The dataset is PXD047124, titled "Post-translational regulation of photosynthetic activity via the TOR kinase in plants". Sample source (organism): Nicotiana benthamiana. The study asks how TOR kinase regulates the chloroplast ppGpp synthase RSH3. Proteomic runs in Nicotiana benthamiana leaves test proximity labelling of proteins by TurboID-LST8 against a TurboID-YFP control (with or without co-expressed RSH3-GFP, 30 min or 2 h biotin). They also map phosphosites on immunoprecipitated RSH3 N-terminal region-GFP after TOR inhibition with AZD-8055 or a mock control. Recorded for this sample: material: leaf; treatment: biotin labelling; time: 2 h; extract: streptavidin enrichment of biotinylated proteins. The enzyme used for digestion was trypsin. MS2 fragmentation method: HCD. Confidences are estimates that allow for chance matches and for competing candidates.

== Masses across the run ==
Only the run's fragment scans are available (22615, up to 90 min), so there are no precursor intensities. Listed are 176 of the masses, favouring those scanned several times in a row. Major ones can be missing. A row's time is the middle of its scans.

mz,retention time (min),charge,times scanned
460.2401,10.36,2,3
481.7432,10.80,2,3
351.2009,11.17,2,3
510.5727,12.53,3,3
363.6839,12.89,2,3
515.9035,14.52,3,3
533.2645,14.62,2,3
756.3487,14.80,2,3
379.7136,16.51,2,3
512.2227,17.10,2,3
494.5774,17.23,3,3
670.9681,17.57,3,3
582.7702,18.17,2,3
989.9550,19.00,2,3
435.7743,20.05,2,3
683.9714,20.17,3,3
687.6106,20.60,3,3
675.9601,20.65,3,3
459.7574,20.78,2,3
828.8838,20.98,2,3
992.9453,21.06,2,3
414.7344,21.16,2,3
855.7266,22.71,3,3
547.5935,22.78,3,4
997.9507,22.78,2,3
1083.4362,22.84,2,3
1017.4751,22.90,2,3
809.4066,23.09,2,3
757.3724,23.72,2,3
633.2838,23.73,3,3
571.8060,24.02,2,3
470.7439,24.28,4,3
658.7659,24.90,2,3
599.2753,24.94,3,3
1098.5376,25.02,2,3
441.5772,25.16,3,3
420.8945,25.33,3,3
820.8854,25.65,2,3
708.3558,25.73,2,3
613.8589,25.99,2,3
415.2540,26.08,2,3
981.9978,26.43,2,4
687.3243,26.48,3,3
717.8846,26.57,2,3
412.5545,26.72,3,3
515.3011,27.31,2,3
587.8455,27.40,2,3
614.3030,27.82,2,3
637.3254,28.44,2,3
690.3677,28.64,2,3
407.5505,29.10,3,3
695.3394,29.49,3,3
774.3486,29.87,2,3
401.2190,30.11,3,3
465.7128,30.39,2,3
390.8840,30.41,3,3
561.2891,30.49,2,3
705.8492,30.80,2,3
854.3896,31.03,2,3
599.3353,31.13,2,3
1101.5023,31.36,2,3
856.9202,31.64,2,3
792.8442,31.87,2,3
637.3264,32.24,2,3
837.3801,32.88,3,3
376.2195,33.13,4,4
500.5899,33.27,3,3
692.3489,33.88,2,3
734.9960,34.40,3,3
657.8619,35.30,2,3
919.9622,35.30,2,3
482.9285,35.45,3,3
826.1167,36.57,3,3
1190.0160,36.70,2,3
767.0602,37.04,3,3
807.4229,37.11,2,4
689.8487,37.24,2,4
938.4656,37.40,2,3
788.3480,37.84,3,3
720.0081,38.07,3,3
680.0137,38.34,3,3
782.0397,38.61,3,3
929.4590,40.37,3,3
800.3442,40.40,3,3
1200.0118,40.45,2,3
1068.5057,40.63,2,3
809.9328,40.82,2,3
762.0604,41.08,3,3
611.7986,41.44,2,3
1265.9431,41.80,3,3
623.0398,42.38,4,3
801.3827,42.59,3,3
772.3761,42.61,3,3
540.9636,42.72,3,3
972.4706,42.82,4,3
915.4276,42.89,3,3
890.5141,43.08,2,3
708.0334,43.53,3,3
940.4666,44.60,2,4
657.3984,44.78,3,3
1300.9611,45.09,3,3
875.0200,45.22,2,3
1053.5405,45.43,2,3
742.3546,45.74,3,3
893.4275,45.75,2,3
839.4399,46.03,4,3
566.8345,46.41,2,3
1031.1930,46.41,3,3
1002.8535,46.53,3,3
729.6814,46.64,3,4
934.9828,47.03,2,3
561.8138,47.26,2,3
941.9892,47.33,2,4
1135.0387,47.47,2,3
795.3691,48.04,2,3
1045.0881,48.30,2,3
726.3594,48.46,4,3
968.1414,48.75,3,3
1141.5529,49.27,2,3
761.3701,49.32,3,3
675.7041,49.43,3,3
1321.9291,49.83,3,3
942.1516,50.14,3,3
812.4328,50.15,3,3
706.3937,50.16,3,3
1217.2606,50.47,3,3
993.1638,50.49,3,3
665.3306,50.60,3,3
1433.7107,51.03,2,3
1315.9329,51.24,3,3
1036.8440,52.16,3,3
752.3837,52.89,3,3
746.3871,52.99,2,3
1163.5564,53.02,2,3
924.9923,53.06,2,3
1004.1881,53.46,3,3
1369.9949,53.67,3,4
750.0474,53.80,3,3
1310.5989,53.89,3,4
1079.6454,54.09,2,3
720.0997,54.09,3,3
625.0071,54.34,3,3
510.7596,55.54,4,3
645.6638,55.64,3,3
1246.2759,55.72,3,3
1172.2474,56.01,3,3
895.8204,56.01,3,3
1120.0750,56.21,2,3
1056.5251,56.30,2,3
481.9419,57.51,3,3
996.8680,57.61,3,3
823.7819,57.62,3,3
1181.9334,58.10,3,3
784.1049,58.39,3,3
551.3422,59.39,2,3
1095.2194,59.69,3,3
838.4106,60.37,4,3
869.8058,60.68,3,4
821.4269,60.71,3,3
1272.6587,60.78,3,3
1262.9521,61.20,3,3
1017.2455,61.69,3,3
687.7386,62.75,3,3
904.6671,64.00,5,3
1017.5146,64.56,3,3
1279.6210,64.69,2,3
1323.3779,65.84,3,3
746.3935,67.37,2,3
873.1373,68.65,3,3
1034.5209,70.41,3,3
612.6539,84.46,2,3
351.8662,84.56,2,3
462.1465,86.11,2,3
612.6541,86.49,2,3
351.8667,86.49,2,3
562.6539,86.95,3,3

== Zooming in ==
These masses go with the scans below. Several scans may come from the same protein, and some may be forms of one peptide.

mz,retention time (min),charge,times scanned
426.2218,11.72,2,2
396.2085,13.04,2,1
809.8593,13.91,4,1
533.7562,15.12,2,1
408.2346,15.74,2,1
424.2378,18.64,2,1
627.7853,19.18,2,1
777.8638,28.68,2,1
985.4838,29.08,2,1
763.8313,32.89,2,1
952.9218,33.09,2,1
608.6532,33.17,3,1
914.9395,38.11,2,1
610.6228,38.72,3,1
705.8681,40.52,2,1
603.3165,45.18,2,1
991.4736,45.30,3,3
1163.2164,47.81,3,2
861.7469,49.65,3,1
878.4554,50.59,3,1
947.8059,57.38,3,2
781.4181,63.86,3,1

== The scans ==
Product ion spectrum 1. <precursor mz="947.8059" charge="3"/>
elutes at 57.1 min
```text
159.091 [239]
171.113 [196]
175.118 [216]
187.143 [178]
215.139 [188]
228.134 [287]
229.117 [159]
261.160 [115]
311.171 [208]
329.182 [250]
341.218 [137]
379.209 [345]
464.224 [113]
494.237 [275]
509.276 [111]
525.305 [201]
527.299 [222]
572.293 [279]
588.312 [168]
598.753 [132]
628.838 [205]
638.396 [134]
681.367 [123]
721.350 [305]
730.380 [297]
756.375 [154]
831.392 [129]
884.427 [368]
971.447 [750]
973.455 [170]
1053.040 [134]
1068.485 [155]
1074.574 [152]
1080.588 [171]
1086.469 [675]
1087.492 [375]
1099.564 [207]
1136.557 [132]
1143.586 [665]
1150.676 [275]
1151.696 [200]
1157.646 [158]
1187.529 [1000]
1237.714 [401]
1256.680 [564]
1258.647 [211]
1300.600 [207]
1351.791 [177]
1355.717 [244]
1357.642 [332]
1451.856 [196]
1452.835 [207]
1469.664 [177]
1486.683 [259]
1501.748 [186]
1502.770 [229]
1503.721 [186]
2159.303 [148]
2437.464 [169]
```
Rank 1: AVLGWKPEFDLVEGLTDSYNLDFGR
Posterior probability: 0.98
Lower-ranked matches: none
Interpreted peaks:
  159.091 imm. W
  171.113 b2
  175.118 y1
  187.143 int(LT-CO)
  215.139 int(LT)
  228.134 int(NL)
  229.117 int(DL)
  341.218 b4
  379.209 y3
  494.237 y4
  527.299 b5
  572.293 b10^2+
  628.838 b11^2+
  884.427 y7
  971.447 y8
  1068.485 y9-H2O
  1143.586 b10
  1187.529 y10
  1256.680 b11
  1300.600 y11
  1355.717 b12
  1357.642 y12
  1469.664 y13-NH3
  1486.683 y13

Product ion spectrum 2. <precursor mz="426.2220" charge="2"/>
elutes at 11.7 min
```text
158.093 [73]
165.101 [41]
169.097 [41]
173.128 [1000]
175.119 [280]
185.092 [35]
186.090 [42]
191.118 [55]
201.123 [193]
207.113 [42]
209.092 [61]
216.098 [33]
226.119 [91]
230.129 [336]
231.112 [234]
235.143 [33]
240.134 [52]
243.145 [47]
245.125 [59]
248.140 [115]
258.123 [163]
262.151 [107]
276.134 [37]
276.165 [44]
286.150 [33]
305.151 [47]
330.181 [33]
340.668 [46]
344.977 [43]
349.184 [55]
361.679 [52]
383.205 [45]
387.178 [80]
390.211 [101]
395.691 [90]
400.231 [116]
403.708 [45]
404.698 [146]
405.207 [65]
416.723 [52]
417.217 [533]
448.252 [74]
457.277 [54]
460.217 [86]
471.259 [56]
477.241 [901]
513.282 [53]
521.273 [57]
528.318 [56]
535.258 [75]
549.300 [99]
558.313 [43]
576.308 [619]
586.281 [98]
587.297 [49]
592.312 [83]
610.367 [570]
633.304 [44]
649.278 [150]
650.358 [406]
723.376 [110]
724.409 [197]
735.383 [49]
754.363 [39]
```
Rank 1: QFVSQSR
Posterior probability: 0.99
Lower-ranked matches: none
Interpreted peaks:
  158.093 y1-NH3
  175.119 y1
  245.125 y2-NH3
  248.140 a2
  258.123 b2-H2O
  262.151 y2
  276.134 b2
  390.211 y3
  417.217 prec-H2O^2+
  460.217 y4-NH3
  477.241 y4
  576.308 y5
  723.376 y6

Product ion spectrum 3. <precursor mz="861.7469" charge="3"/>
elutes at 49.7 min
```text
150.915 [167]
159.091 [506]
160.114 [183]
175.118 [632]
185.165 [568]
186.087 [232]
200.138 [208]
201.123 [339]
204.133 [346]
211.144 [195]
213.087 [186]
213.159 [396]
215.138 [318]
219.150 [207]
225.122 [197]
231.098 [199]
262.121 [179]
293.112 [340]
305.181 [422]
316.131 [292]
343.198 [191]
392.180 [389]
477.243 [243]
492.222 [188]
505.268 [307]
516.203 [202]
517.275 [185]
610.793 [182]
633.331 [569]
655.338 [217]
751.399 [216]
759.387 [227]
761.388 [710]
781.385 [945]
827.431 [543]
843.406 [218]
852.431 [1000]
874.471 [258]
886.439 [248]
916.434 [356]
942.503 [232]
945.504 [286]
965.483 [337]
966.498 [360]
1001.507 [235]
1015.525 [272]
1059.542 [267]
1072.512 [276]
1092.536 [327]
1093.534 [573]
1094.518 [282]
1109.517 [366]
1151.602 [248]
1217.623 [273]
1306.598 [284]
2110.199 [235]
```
Rank 1: VLYEVFPMSFLM[Oxidation]EQAGGQSFTGK selected as M+1
Posterior probability: 0.70
Lower-ranked matches: VLYEVFPM[Oxidation]SFLMEQAGGQSFTGK selected as M+1, probability 0.15
Interpreted peaks under the best match:
  185.165 a2
  186.087 int(AGG)
  204.133 y2
  213.159 b2
  305.181 y3
  316.131 int(PMS)
  392.180 int(YEV)
  505.268 b4
  751.399 b6
  781.385 y8
  852.431 y9
  1109.517 y11

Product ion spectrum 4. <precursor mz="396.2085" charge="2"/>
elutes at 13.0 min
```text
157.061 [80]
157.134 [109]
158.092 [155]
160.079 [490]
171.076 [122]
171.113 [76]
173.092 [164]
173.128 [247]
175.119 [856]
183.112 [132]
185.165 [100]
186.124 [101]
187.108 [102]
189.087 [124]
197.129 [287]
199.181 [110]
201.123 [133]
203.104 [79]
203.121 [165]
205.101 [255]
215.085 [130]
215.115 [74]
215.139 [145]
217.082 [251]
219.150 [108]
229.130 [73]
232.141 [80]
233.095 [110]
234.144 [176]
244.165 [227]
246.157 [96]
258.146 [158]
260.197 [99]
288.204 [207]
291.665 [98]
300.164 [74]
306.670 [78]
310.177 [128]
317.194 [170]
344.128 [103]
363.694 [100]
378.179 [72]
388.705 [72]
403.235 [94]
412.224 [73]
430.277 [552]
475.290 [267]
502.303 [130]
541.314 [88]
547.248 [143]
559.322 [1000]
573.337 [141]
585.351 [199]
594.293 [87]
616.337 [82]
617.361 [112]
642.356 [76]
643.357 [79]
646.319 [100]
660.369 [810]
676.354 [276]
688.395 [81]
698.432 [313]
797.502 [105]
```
Rank 1: MTELAAR
Posterior probability: 0.99
Lower-ranked matches: none
Interpreted peaks:
  158.092 y1-NH3
  175.119 y1
  205.101 a2
  215.085 b2-H2O
  229.130 y2-NH3
  233.095 b2
  246.157 y2
  300.164 y3-NH3
  317.194 y3
  344.128 b3-H2O
  430.277 y4
  541.314 y5-H2O
  559.322 y5
  642.356 y6-H2O
  660.369 y6

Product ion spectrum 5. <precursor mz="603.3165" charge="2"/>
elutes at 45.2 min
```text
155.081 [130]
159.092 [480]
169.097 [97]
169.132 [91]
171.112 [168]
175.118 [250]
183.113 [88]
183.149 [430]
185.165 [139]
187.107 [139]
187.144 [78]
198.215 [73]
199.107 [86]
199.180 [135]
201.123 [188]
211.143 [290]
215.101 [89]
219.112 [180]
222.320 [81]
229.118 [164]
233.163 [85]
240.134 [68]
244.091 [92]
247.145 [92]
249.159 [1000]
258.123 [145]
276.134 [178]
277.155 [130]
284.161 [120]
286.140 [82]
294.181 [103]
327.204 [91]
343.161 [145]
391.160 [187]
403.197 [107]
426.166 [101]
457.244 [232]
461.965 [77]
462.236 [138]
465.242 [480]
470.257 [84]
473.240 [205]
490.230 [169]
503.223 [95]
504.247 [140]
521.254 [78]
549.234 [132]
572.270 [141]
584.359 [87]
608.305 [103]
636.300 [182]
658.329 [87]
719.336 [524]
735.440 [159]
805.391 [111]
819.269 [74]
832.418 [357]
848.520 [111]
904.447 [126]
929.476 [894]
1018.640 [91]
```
Rank 1: YIPLFDYFK
Posterior probability: 0.99
Lower-ranked matches: none
Interpreted peaks:
  249.159 a2
  277.155 b2
  294.181 y2
  426.166 int(FDY)
  457.244 y3
  465.242 y7^2+
  473.240 int(PLFD)
  572.270 y4
  636.300 int(PLFDY)
  719.336 y5
  832.418 y6
  929.476 y7

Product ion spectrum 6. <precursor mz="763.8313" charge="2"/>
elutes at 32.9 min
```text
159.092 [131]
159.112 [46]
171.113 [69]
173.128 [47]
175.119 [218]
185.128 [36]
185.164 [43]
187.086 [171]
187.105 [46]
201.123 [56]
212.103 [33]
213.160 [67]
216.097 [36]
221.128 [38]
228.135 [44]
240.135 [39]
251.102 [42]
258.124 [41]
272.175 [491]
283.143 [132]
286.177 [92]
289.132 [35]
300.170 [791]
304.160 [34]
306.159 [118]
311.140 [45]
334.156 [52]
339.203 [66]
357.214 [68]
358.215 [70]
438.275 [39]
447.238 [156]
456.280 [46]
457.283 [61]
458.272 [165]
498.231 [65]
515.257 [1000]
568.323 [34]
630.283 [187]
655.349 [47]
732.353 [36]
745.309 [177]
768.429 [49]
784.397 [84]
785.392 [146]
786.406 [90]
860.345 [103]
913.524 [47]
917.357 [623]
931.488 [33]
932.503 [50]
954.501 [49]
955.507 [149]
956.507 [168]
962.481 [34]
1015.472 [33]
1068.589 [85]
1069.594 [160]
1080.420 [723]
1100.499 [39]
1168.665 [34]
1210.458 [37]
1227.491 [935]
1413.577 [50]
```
Rank 1: IWFYGDDDPNER
Posterior probability: 0.99
Lower-ranked matches: none
Interpreted peaks:
  159.092 imm. W
  175.119 y1
  212.103 int(PN)
  272.175 a2
  283.143 int(FY-CO)
  300.170 b2
  304.160 y2
  306.159 int(WF-CO)
  311.140 int(FY)
  334.156 int(WF)
  447.238 b3
  498.231 y4-NH3
  515.257 y4
  630.283 y5
  745.309 y6
  917.357 y8
  1080.420 y9
  1210.458 y10-NH3
  1227.491 y10
  1413.577 y11

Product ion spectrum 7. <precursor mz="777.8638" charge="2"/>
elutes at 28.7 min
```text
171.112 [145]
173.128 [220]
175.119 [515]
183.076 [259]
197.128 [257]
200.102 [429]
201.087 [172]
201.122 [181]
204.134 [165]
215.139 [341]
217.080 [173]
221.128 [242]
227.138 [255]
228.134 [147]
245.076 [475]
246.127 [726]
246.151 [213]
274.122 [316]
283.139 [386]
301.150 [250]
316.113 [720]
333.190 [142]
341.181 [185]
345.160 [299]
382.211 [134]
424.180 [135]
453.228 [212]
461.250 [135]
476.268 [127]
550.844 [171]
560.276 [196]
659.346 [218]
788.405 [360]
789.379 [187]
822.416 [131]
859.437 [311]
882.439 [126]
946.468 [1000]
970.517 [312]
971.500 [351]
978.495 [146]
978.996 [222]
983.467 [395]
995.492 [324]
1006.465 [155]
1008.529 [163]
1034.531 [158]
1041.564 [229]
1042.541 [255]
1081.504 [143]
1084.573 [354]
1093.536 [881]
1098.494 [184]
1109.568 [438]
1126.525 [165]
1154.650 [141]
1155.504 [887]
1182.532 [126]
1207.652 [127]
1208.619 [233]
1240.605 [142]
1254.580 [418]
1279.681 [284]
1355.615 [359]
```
Rank 1: AQTVGDTSNLDFMR
Posterior probability: 0.99
Lower-ranked matches: none
Interpreted peaks:
  175.119 y1
  183.076 b2-NH3
  200.102 b2
  283.139 b3-H2O
  301.150 b3
  382.211 b4-H2O
  453.228 y3
  983.467 y8
  1098.494 y9
  1155.504 y10
  1254.580 y11
  1355.615 y12
Further peaks fit a co-eluting peptide: DEAFFSANAAAQASR [z=2] - b2 245.076, b3 316.113, y3 333.190, y4 461.250, y8 788.405, y9 859.437, y10 946.468, y11 1093.536, y12 1240.605

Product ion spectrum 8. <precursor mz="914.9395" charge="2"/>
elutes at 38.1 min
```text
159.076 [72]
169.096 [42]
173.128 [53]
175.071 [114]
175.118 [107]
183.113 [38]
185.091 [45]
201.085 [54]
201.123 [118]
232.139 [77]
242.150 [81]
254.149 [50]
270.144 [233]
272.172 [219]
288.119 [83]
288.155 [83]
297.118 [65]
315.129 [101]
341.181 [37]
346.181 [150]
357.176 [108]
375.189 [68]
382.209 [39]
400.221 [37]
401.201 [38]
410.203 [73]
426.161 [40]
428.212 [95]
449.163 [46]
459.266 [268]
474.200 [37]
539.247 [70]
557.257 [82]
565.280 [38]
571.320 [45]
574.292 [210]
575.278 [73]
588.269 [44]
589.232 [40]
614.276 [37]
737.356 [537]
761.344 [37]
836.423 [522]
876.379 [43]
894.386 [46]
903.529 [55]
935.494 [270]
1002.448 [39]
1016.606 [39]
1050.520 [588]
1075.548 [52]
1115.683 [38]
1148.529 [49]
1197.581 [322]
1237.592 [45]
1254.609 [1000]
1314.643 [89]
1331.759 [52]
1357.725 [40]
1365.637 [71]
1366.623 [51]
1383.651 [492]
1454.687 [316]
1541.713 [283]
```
Rank 1: SSLSAEGFDVVYDINGR
Posterior probability: 0.99
Lower-ranked matches: none
Interpreted peaks:
  159.076 int(SA)
  173.128 int(SL-CO)
  175.071 b2
  175.118 y1
  183.113 int(SL-H2O)
  201.085 int(AE)
  201.123 int(SL)
  232.139 y2
  270.144 b3-H2O
  288.119 int(SAE)
  288.155 b3
  346.181 y3
  357.176 b4-H2O
  375.189 b4
  401.201 int(LSAE)
  428.212 b5-H2O
  449.163 int(EGFD)
  459.266 y4
  557.257 b6-H2O
  574.292 y5
  614.276 b7-H2O
  737.356 y6
  761.344 b8-H2O
  836.423 y7
  876.379 b9-H2O
  894.386 b9
  935.494 y8
  1050.520 y9
  1197.581 y10
  1254.609 y11
  1365.637 y12-H2O
  1366.623 y12-NH3
  1383.651 y12
  1454.687 y13
  1541.713 y14

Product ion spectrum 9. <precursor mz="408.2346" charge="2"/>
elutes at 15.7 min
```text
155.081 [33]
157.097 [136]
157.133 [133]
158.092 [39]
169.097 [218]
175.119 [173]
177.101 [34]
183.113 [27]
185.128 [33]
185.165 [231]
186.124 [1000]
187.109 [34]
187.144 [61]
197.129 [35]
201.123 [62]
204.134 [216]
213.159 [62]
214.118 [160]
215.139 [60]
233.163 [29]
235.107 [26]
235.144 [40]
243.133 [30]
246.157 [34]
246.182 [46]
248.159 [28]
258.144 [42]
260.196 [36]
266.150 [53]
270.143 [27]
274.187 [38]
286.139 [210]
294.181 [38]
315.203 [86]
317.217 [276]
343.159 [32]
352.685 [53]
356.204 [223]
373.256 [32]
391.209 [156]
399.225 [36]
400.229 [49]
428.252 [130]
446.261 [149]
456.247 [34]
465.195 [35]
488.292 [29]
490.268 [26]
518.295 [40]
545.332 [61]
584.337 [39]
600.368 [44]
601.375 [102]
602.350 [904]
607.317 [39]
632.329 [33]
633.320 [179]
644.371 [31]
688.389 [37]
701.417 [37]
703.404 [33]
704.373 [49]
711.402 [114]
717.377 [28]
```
Rank 1: NVGVELGK
Posterior probability: 0.99
Lower-ranked matches: none
Interpreted peaks:
  157.097 int(VG)
  186.124 a2
  187.109 y2-NH3
  204.134 y2
  214.118 b2
  215.139 int(EL-CO)
  243.133 int(EL)
  286.139 int(GVE)
  317.217 y3
  399.225 prec-H2O^2+
  428.252 y4-H2O
  446.261 y4
  545.332 y5
  584.337 y6-H2O
  602.350 y6
  701.417 y7

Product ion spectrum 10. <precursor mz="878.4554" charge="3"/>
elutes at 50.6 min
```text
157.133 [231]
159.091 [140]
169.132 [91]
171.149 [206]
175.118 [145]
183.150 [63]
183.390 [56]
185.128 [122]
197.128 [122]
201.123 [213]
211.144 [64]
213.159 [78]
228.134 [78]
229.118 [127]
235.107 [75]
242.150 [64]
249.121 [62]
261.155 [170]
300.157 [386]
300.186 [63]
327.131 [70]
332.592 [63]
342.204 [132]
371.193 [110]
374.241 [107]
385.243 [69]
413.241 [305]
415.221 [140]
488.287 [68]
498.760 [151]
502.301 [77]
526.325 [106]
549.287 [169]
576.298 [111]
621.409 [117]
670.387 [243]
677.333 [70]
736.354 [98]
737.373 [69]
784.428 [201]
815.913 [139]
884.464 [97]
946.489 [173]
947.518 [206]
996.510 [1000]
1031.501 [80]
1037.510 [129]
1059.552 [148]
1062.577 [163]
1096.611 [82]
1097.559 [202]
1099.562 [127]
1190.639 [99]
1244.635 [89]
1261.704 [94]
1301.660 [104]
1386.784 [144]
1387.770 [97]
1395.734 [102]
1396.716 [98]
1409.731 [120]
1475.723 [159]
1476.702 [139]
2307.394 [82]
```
Rank 1: AIDLLYDAALVSSGFTPDNPAQLGGK
Posterior probability: 0.99
Lower-ranked matches: none
Interpreted peaks:
  157.133 a2
  185.128 b2
  201.123 int(ID-CO)
  213.159 int(LV)
  228.134 int(LGG)
  229.118 int(ID)
  242.150 int(QL)
  261.155 y3
  300.157 b3
  327.131 int(PDN)
  342.204 int(IDL)
  371.193 int(DAAL)
  374.241 y4
  385.243 a4
  413.241 b4
  498.760 y10^2+
  502.301 y5
  526.325 b5
  549.287 y11^2+
  670.387 y7
  784.428 y8
  946.489 b9
  996.510 y10
  1097.559 y11
  1244.635 y12
  1301.660 y13
  1475.723 y15

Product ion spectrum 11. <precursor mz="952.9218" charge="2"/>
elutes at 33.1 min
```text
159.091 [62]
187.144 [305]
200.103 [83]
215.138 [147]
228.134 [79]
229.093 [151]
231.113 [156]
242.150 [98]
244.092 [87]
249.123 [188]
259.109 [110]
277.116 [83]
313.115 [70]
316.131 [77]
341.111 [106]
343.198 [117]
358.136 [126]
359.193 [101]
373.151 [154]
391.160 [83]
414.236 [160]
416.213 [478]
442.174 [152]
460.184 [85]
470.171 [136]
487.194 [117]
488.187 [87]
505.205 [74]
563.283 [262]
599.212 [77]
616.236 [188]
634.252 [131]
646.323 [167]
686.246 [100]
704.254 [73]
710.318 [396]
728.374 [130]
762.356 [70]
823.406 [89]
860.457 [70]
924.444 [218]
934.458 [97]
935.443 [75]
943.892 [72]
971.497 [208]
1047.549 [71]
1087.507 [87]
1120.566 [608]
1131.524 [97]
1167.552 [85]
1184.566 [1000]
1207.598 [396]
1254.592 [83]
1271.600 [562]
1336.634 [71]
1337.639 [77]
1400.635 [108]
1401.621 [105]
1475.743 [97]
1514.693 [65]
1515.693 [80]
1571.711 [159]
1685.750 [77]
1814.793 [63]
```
Rank 1: EFNNESPYTIM[Oxidation]FGPDK
Posterior probability: 0.99
Lower-ranked matches: none
Interpreted peaks:
  187.144 int(TI-CO)
  215.138 int(TI)
  229.093 int(NN)
  244.092 int(NE)
  249.123 a2
  259.109 b2-H2O
  277.116 b2
  358.136 int(NNE)
  359.193 y3
  373.151 b3-H2O
  391.160 b3
  416.213 y4
  487.194 b4-H2O
  488.187 b4-NH3
  505.205 b4
  563.283 y5
  616.236 b5-H2O
  634.252 b5
  646.323 y6-CH4SO
  704.254 b6-NH3
  710.318 y6
  823.406 y7
  860.457 y8-CH4SO
  924.444 y8
  1087.507 y9
  1120.566 y10-CH4SO
  1167.552 y10-NH3
  1184.566 y10
  1207.598 y11-CH4SO
  1254.592 y11-NH3
  1271.600 y11
  1336.634 y12-CH4SO
  1337.639 y12-CH4SO iso1
  1400.635 y12
  1514.693 y13
  1515.693 y13 iso1

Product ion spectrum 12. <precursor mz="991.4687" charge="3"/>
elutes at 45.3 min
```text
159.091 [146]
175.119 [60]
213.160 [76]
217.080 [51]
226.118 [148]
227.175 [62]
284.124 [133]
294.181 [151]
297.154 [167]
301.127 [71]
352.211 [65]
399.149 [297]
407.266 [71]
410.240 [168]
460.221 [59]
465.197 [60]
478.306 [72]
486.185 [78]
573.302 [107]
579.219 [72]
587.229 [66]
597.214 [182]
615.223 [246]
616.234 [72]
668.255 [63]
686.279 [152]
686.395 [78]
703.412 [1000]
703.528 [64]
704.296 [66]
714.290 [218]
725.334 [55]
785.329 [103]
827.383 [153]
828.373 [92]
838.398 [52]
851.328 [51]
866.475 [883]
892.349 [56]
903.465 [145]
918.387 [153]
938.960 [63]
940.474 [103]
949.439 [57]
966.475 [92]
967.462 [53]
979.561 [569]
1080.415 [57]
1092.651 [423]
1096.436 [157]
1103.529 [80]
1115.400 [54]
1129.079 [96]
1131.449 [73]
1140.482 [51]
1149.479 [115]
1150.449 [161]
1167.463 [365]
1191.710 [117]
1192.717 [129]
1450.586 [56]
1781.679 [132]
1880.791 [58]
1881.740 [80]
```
Rank 1: WNYDGSSTGQAPGEDSEVILYPQAIFK
Posterior probability: 0.99
Lower-ranked matches: none
Interpreted peaks:
  159.091 imm. W
  213.160 int(VI)
  217.080 int(SE)
  226.118 int(PQ)
  227.175 int(IL)
  284.124 int(PGE)
  294.181 y2
  297.154 int(QAP)
  301.127 b2
  352.211 y6^2+
  399.149 int(PGED)
  407.266 y3
  410.240 int(PQAI)
  460.221 int(YPQA)
  478.306 y4
  486.185 int(PGEDS)
  579.219 b4
  615.223 int(PGEDSE)
  686.395 y6-NH3
  703.412 y6
  866.475 y7
  903.465 y16^2+
  979.561 y8
  1092.651 y9
  1096.436 b10
  1150.449 b11-NH3
  1167.463 b11
  1191.710 y10
  1192.717 y10 iso1
  1450.586 b14
  1781.679 b17

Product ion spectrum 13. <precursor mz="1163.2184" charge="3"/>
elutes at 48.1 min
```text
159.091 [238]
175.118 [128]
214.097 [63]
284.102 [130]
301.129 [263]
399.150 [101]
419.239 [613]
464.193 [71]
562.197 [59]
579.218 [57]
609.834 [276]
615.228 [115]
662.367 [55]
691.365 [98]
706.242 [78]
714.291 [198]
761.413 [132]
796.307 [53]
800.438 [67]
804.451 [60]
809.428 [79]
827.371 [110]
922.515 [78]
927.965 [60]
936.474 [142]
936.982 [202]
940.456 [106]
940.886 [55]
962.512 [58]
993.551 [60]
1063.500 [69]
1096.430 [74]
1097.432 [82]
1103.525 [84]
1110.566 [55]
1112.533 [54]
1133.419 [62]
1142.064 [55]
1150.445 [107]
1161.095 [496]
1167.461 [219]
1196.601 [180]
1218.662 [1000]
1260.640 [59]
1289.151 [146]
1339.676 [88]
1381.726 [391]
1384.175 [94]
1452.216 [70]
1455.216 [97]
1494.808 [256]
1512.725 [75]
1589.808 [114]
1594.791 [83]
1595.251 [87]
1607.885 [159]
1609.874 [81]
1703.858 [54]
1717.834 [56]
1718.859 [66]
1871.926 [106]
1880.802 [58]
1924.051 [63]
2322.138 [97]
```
Against scan 12, the neutral mass is about 515.25 Da heavier. Shared peaks include that scan's b2, b4, b10 and b11. Shifted by that mass, divided by the ion's charge: scan 12's y2 to 809.428 (y6 here), y3 to 922.515 (y7 here), y4 to 993.551 (y8 here), y6 to 1218.662 (y10 here), y6^2+ to 609.834 (y10^2+ here).
Rank 1: WNYDGSSTGQAPGEDSEVILYPQAIFKDPFR
Posterior probability: 0.99
Lower-ranked matches: none
Interpreted peaks:
  159.091 imm. W
  175.118 y1
  284.102 b2-NH3
  301.129 b2
  399.150 int(PGED)
  419.239 y3
  464.193 b3
  562.197 b4-NH3
  579.218 b4
  609.834 y10^2+
  615.228 int(PGEDSE)
  662.367 y5
  691.365 y11^2+
  706.242 b6-NH3
  804.451 y13^2+
  809.428 y6
  922.515 y7
  993.551 y8
  1096.430 b10
  1097.432 b10 iso1
  1150.445 b11-NH3
  1161.095 y20^2+
  1167.461 b11
  1196.601 y21^2+
  1218.662 y10
  1260.640 y22^2+
  1289.151 y23^2+
  1339.676 y24^2+
  1381.726 y11
  1455.216 y27^2+
  1494.808 y12
  1512.725 y28^2+
  1607.885 y13

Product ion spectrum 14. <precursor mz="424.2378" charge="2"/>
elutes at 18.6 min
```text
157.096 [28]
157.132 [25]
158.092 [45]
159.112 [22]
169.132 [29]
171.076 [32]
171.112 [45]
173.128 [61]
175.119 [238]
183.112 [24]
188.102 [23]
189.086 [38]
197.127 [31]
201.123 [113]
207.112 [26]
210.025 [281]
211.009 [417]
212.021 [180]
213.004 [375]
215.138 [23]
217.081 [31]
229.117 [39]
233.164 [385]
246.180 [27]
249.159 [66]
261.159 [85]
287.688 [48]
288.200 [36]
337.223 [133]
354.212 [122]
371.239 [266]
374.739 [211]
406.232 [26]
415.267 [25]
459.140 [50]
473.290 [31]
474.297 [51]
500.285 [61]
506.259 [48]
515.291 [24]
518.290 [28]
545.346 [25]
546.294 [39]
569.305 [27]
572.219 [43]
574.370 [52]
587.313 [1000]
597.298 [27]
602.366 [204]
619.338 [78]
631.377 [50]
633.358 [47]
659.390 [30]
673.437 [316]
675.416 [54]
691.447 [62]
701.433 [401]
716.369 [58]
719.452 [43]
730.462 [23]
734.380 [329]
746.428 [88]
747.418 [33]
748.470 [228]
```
Rank 1: LFSEPVR
Posterior probability: 0.99
Lower-ranked matches: none
Interpreted peaks:
  158.092 y1-NH3
  175.119 y1
  233.164 a2
  261.159 b2
  354.212 y3-NH3
  371.239 y3
  500.285 y4
  569.305 y5-H2O
  587.313 y5
  716.369 y6-H2O
  734.380 y6

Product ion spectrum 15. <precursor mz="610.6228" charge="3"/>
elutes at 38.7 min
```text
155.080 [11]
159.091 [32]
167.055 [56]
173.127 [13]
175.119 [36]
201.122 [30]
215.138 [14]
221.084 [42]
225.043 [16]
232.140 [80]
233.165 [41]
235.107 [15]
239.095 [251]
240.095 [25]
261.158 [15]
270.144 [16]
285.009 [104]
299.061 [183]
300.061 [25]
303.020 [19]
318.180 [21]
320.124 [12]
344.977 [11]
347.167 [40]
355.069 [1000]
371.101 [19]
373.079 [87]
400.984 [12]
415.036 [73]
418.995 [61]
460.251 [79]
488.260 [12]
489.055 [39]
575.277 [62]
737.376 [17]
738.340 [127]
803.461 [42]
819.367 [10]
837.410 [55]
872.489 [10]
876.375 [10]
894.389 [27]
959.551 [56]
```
Against scan 8, the neutral mass is about 0.98 Da heavier. The peaks in common include that scan's b9, y1 and y2. Shifted by that mass: scan 8's y3 to 347.167, y4 to 460.251, y6 to 738.340, y7 to 837.410.
Rank 1: SSLSAEGFDVVYDIN[Deamidated]GR
Posterior probability: 0.98
Lower-ranked matches: none
Interpreted peaks:
  175.119 y1
  232.140 y2
  270.144 b3-H2O
  347.167 y3
  460.251 y4
  738.340 y6
  837.410 y7
  876.375 b9-H2O
  894.389 b9

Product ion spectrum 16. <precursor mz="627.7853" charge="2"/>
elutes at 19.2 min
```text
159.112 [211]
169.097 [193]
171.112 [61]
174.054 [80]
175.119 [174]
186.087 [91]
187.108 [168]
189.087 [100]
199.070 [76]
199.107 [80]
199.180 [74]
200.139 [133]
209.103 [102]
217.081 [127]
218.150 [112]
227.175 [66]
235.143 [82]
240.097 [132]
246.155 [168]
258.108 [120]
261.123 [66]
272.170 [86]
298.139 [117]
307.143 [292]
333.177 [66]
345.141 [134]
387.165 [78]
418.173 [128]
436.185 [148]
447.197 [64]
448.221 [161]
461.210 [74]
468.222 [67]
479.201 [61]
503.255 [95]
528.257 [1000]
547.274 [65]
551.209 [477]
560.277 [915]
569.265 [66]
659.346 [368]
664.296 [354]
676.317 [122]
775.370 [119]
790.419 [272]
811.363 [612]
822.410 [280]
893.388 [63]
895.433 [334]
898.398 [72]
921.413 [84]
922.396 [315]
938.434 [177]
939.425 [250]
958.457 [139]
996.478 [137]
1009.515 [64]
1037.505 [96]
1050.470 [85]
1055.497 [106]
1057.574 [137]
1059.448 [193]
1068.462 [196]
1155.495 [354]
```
Rank 1: VSEQFIDEC[Carbamidomethyl]K
Posterior probability: 0.99
Lower-ranked matches: none
Interpreted peaks:
  159.112 a2
  169.097 b2-H2O
  187.108 b2
  298.139 b3-H2O
  307.143 y2
  345.141 int(SEQ)
  418.173 y3-H2O
  436.185 y3
  461.210 y7-H2O^2+
  551.209 y4
  664.296 y5
  811.363 y6
  921.413 y7-H2O
  922.396 y7-NH3
  939.425 y7
  1068.462 y8
  1155.495 y9

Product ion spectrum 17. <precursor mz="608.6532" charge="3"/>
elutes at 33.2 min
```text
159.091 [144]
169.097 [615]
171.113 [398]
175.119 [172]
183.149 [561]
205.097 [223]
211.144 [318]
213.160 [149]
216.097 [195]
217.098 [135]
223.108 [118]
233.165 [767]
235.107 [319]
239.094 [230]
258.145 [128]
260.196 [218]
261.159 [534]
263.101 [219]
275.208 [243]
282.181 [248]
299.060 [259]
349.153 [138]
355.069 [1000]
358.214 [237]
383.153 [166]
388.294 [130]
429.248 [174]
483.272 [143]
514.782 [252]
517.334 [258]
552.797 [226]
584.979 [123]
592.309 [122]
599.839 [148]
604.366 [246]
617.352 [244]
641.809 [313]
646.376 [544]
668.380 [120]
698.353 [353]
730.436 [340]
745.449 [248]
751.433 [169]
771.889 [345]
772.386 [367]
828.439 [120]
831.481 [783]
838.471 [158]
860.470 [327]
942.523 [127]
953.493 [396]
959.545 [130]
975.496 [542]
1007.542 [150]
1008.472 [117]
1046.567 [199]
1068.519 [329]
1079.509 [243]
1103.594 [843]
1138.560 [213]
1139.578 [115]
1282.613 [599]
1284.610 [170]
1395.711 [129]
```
Rank 1: APIFLGSYDDVEEIKK
Posterior probability: 0.99
Lower-ranked matches: none
Interpreted peaks:
  169.097 b2
  258.145 int(LGS)
  275.208 y2
  282.181 b3
  358.214 int(PIF)
  388.294 y3
  429.248 b4
  517.334 y4
  641.809 y11^2+
  646.376 y5
  668.380 b7-H2O
  698.353 y12^2+
  745.449 y6
  771.889 y13^2+
  772.386 y13^2+ iso1
  828.439 y14^2+
  860.470 y7
  975.496 y8
  1079.509 b10
  1138.560 y9
  1282.613 y11
  1395.711 y12
Further peaks fit a co-eluting peptide: FDDSFSLGSIK [z=2] - y2 260.196, b2 263.101, y6 604.366, y7 751.433, y8 838.471, y9 953.493, y10 1068.519

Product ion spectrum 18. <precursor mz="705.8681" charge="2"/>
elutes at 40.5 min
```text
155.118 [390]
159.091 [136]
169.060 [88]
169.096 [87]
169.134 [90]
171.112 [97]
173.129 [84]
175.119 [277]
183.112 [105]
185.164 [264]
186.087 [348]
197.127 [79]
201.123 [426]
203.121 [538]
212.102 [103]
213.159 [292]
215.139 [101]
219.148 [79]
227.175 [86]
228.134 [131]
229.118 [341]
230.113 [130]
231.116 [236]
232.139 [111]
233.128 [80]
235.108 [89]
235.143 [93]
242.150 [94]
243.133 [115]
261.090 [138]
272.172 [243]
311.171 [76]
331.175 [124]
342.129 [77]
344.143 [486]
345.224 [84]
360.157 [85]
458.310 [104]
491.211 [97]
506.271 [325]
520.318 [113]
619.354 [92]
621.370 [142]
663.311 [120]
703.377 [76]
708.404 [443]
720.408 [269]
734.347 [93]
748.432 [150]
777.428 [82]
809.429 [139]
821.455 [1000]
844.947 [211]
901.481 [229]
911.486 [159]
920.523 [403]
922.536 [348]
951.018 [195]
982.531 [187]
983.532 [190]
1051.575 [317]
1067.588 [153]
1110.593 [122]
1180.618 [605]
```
Rank 1: DLDFVTTLPYAR
Posterior probability: 0.99
Lower-ranked matches: none
Interpreted peaks:
  175.119 y1
  201.123 a2
  229.118 b2
  344.143 b3
  491.211 b4
  506.271 y4
  619.354 y5
  703.377 y6-NH3
  720.408 y6
  821.455 y7
  920.523 y8
  1067.588 y9

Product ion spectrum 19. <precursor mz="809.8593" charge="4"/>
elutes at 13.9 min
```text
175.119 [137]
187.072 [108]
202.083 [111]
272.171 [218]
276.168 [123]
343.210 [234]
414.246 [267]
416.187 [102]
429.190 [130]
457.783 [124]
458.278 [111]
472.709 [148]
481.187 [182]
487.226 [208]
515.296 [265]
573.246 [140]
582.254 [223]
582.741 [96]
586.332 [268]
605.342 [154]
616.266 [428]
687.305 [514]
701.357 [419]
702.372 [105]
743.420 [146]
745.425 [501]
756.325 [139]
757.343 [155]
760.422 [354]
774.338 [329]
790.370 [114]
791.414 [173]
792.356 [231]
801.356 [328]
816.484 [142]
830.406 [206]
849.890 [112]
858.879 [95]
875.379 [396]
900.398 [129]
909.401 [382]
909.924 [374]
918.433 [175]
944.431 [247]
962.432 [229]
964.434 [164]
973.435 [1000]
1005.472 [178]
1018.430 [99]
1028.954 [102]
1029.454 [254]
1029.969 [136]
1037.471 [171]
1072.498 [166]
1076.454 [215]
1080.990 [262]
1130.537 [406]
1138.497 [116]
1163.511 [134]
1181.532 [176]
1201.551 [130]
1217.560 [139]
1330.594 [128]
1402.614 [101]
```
Rank 1: unassigned

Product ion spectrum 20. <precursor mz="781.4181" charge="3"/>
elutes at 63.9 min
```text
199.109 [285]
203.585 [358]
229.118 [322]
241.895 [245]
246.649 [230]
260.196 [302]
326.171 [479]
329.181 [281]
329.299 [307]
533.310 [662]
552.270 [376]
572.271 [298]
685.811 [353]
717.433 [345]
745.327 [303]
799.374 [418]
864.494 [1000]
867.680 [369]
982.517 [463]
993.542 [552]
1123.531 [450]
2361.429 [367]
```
Rank 1: LNENTPEPLDLLEFAIC[Carbamidomethyl]LLK
Posterior probability: 0.90
Lower-ranked matches: none
Interpreted peaks:
  199.109 int(TP)
  229.118 int(LD)
  260.196 y2
  326.171 int(PLD)
  329.181 a3
  533.310 y4
  572.271 b5
  717.433 y6
  864.494 y7
  993.542 y8
  1123.531 b10

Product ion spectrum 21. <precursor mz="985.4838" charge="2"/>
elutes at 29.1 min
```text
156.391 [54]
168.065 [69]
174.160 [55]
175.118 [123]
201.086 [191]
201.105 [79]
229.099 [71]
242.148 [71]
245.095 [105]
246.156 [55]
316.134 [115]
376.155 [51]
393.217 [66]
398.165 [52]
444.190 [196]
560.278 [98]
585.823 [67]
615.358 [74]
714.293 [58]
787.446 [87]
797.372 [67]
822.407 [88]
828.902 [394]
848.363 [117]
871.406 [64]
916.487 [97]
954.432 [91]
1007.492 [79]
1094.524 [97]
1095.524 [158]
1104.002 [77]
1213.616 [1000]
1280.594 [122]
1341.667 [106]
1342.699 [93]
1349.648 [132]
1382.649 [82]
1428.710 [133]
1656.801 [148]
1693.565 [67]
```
Rank 1: EALPMSQPAEETAGGGLGVR
Posterior probability: 0.90
Lower-ranked matches: none
Interpreted peaks:
  175.118 y1
  201.086 b2
  201.105 int(PM-CO)
  229.099 int(PM)
  316.134 int(PMS)
  393.217 b4-H2O
  444.190 int(PMSQ)
  615.358 y7
  787.446 y9
  828.902 y17^2+
  916.487 y10
  1213.616 y13
  1341.667 y14
  1428.710 y15
  1656.801 y17

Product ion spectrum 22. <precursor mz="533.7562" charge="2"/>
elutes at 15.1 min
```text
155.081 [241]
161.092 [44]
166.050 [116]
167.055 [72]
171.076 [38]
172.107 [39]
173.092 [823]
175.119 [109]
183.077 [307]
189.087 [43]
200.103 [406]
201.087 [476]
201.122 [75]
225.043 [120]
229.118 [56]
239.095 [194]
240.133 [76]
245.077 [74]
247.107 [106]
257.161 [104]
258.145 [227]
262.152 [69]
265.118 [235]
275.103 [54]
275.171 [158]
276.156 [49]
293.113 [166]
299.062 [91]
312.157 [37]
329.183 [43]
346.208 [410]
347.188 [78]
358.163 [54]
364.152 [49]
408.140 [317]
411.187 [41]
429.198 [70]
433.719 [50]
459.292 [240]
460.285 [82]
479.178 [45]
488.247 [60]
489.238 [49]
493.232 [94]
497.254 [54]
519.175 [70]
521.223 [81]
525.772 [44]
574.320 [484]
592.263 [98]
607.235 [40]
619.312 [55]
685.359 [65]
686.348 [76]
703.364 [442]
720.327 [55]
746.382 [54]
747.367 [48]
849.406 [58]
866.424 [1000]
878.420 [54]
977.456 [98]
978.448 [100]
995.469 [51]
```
Rank 1: AQ[Deamidated]YEDIAQK
Posterior probability: 0.98
Lower-ranked matches: none
Interpreted peaks:
  172.107 int(AQ-CO)
  173.092 a2
  183.077 b2-H2O
  200.103 int(AQ)
  201.087 b2
  201.122 int(DI-CO)
  229.118 int(DI)
  245.077 int(ED)
  257.161 y2-H2O
  258.145 y2-NH3
  265.118 int(Q[Deamidated]Y-CO)
  275.171 y2
  293.113 int(Q[Deamidated]Y)
  329.183 y3-NH3
  346.208 y3
  358.163 int(EDI)
  364.152 b3
  408.140 int(YED)
  429.198 int(EDIA)
  433.719 y7^2+
  459.292 y4
  489.238 y8-H2O^2+
  521.223 int(YEDI)
  574.320 y5
  685.359 y6-H2O
  703.364 y6
  849.406 y7-NH3
  866.424 y7
  977.456 y8-H2O
  978.448 y8-NH3
  995.469 y8

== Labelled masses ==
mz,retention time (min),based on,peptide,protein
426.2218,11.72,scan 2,QFVSQSR,"Presequence protease 1, chloroplastic/mitochondrial-like (A0A1U7V1K6)"
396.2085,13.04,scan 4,MTELAAR,"Delta-1-pyrroline-5-carboxylate dehydrogenase 12A1, mitochondrial (A0A1U7W7J9)"
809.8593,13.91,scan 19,no label,-
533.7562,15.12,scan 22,AQ[Deamidated]YEDIAQK,"KRT1 of Homo sapiens (or a close relative), a contaminant"
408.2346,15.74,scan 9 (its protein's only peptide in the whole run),NVGVELGK,Secoisolariciresinol dehydrogenase isoform X1 (A0AC58U3E3) (rests on one peptide)
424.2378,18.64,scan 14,LFSEPVR,"Presequence protease 1, chloroplastic/mitochondrial-like (A0A1U7V1K6)"
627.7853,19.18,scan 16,VSEQFIDEC[Carbamidomethyl]K,"Presequence protease 1, chloroplastic/mitochondrial-like (A0A1U7V1K6)"
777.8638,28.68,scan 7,AQTVGDTSNLDFMR,Heat shock protein 83 (A0A1U7YJI2)
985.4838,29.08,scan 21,EALPMSQPAEETAGGGLGVR,Uncharacterized protein (A0A1S3ZRB7)
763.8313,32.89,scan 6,IWFYGDDDPNER,"Presequence protease 1, chloroplastic/mitochondrial-like (A0A1U7V1K6)"
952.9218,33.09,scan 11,EFNNESPYTIM[Oxidation]FGPDK,Calnexin homolog 1-like (A0A1U7Y0A6)
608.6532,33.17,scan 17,APIFLGSYDDVEEIKK,"Fructose-1,6-bisphosphatase, cytosolic (A0A1S4BE66)"
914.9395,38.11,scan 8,SSLSAEGFDVVYDINGR,"Chloroplast stem-loop binding protein of 41 kDa b, chloroplastic (A0A1S3Z334)"
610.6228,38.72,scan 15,SSLSAEGFDVVYDIN[Deamidated]GR,"Chloroplast stem-loop binding protein of 41 kDa b, chloroplastic (A0A1S3Z334)"
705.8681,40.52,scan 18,DLDFVTTLPYAR,5-epiaristolochene synthase (A0A1U7WBF8)
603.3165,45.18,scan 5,YIPLFDYFK,isoleucine--tRNA ligase (A0A1S3XHC9)
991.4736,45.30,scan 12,WNYDGSSTGQAPGEDSEVILYPQAIFK,Glutamine synthetase (A0A1S3XKM0)
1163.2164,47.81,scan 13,WNYDGSSTGQAPGEDSEVILYPQAIFKDPFR,Glutamine synthetase (A0A1S3XKM0)
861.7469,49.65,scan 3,VLYEVFPMSFLM[Oxidation]EQAGGQSFTGK selected as M+1 (site uncertain),"Fructose-1,6-bisphosphatase, cytosolic (A0A1S4BE66)"
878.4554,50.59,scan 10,AIDLLYDAALVSSGFTPDNPAQLGGK,Heat shock protein 83 (A0A1U7YJI2)
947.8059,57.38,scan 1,AVLGWKPEFDLVEGLTDSYNLDFGR,"Chloroplast stem-loop binding protein of 41 kDa b, chloroplastic (A0A1S3Z334)"
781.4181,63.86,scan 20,LNENTPEPLDLLEFAIC[Carbamidomethyl]LLK,MLP-like protein 43 (A0A5B9Y6Q5)

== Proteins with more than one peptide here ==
- Scans 1, 8 and 15: 2 peptides of Chloroplast stem-loop binding protein of 41 kDa b, chloroplastic (LOC107782473, A0A1S3Z334, Nicotiana tabacum). These scans cover residues 124-140 and 331-355 of its 374 residues.
- Scans 2, 6, 14 and 16: 4 peptides of Presequence protease 1, chloroplastic/mitochondrial-like (LOC104212641, A0A1U7V1K6, Nicotiana sylvestris). These scans cover residues 102-111, 314-325, 352-358 and 756-762 of its 1072 residues.
- Scans 3 and 17: 2 peptides of Fructose-1,6-bisphosphatase, cytosolic (LOC107807379, A0A1S4BE66, Nicotiana tabacum). These scans cover residues 280-302 and 317-332 of its 340 residues.
- Scans 7 and 10: 2 peptides of Heat shock protein 83 (LOC104245104, A0A1U7YJI2, Nicotiana sylvestris). These scans cover residues 673-686 and 719-744 of its 791 residues.
- Scans 12 and 13: 2 peptides of Glutamine synthetase (LOC107766022, A0A1S3XKM0, Nicotiana tabacum). These scans cover residues 113-143 of its 432 residues.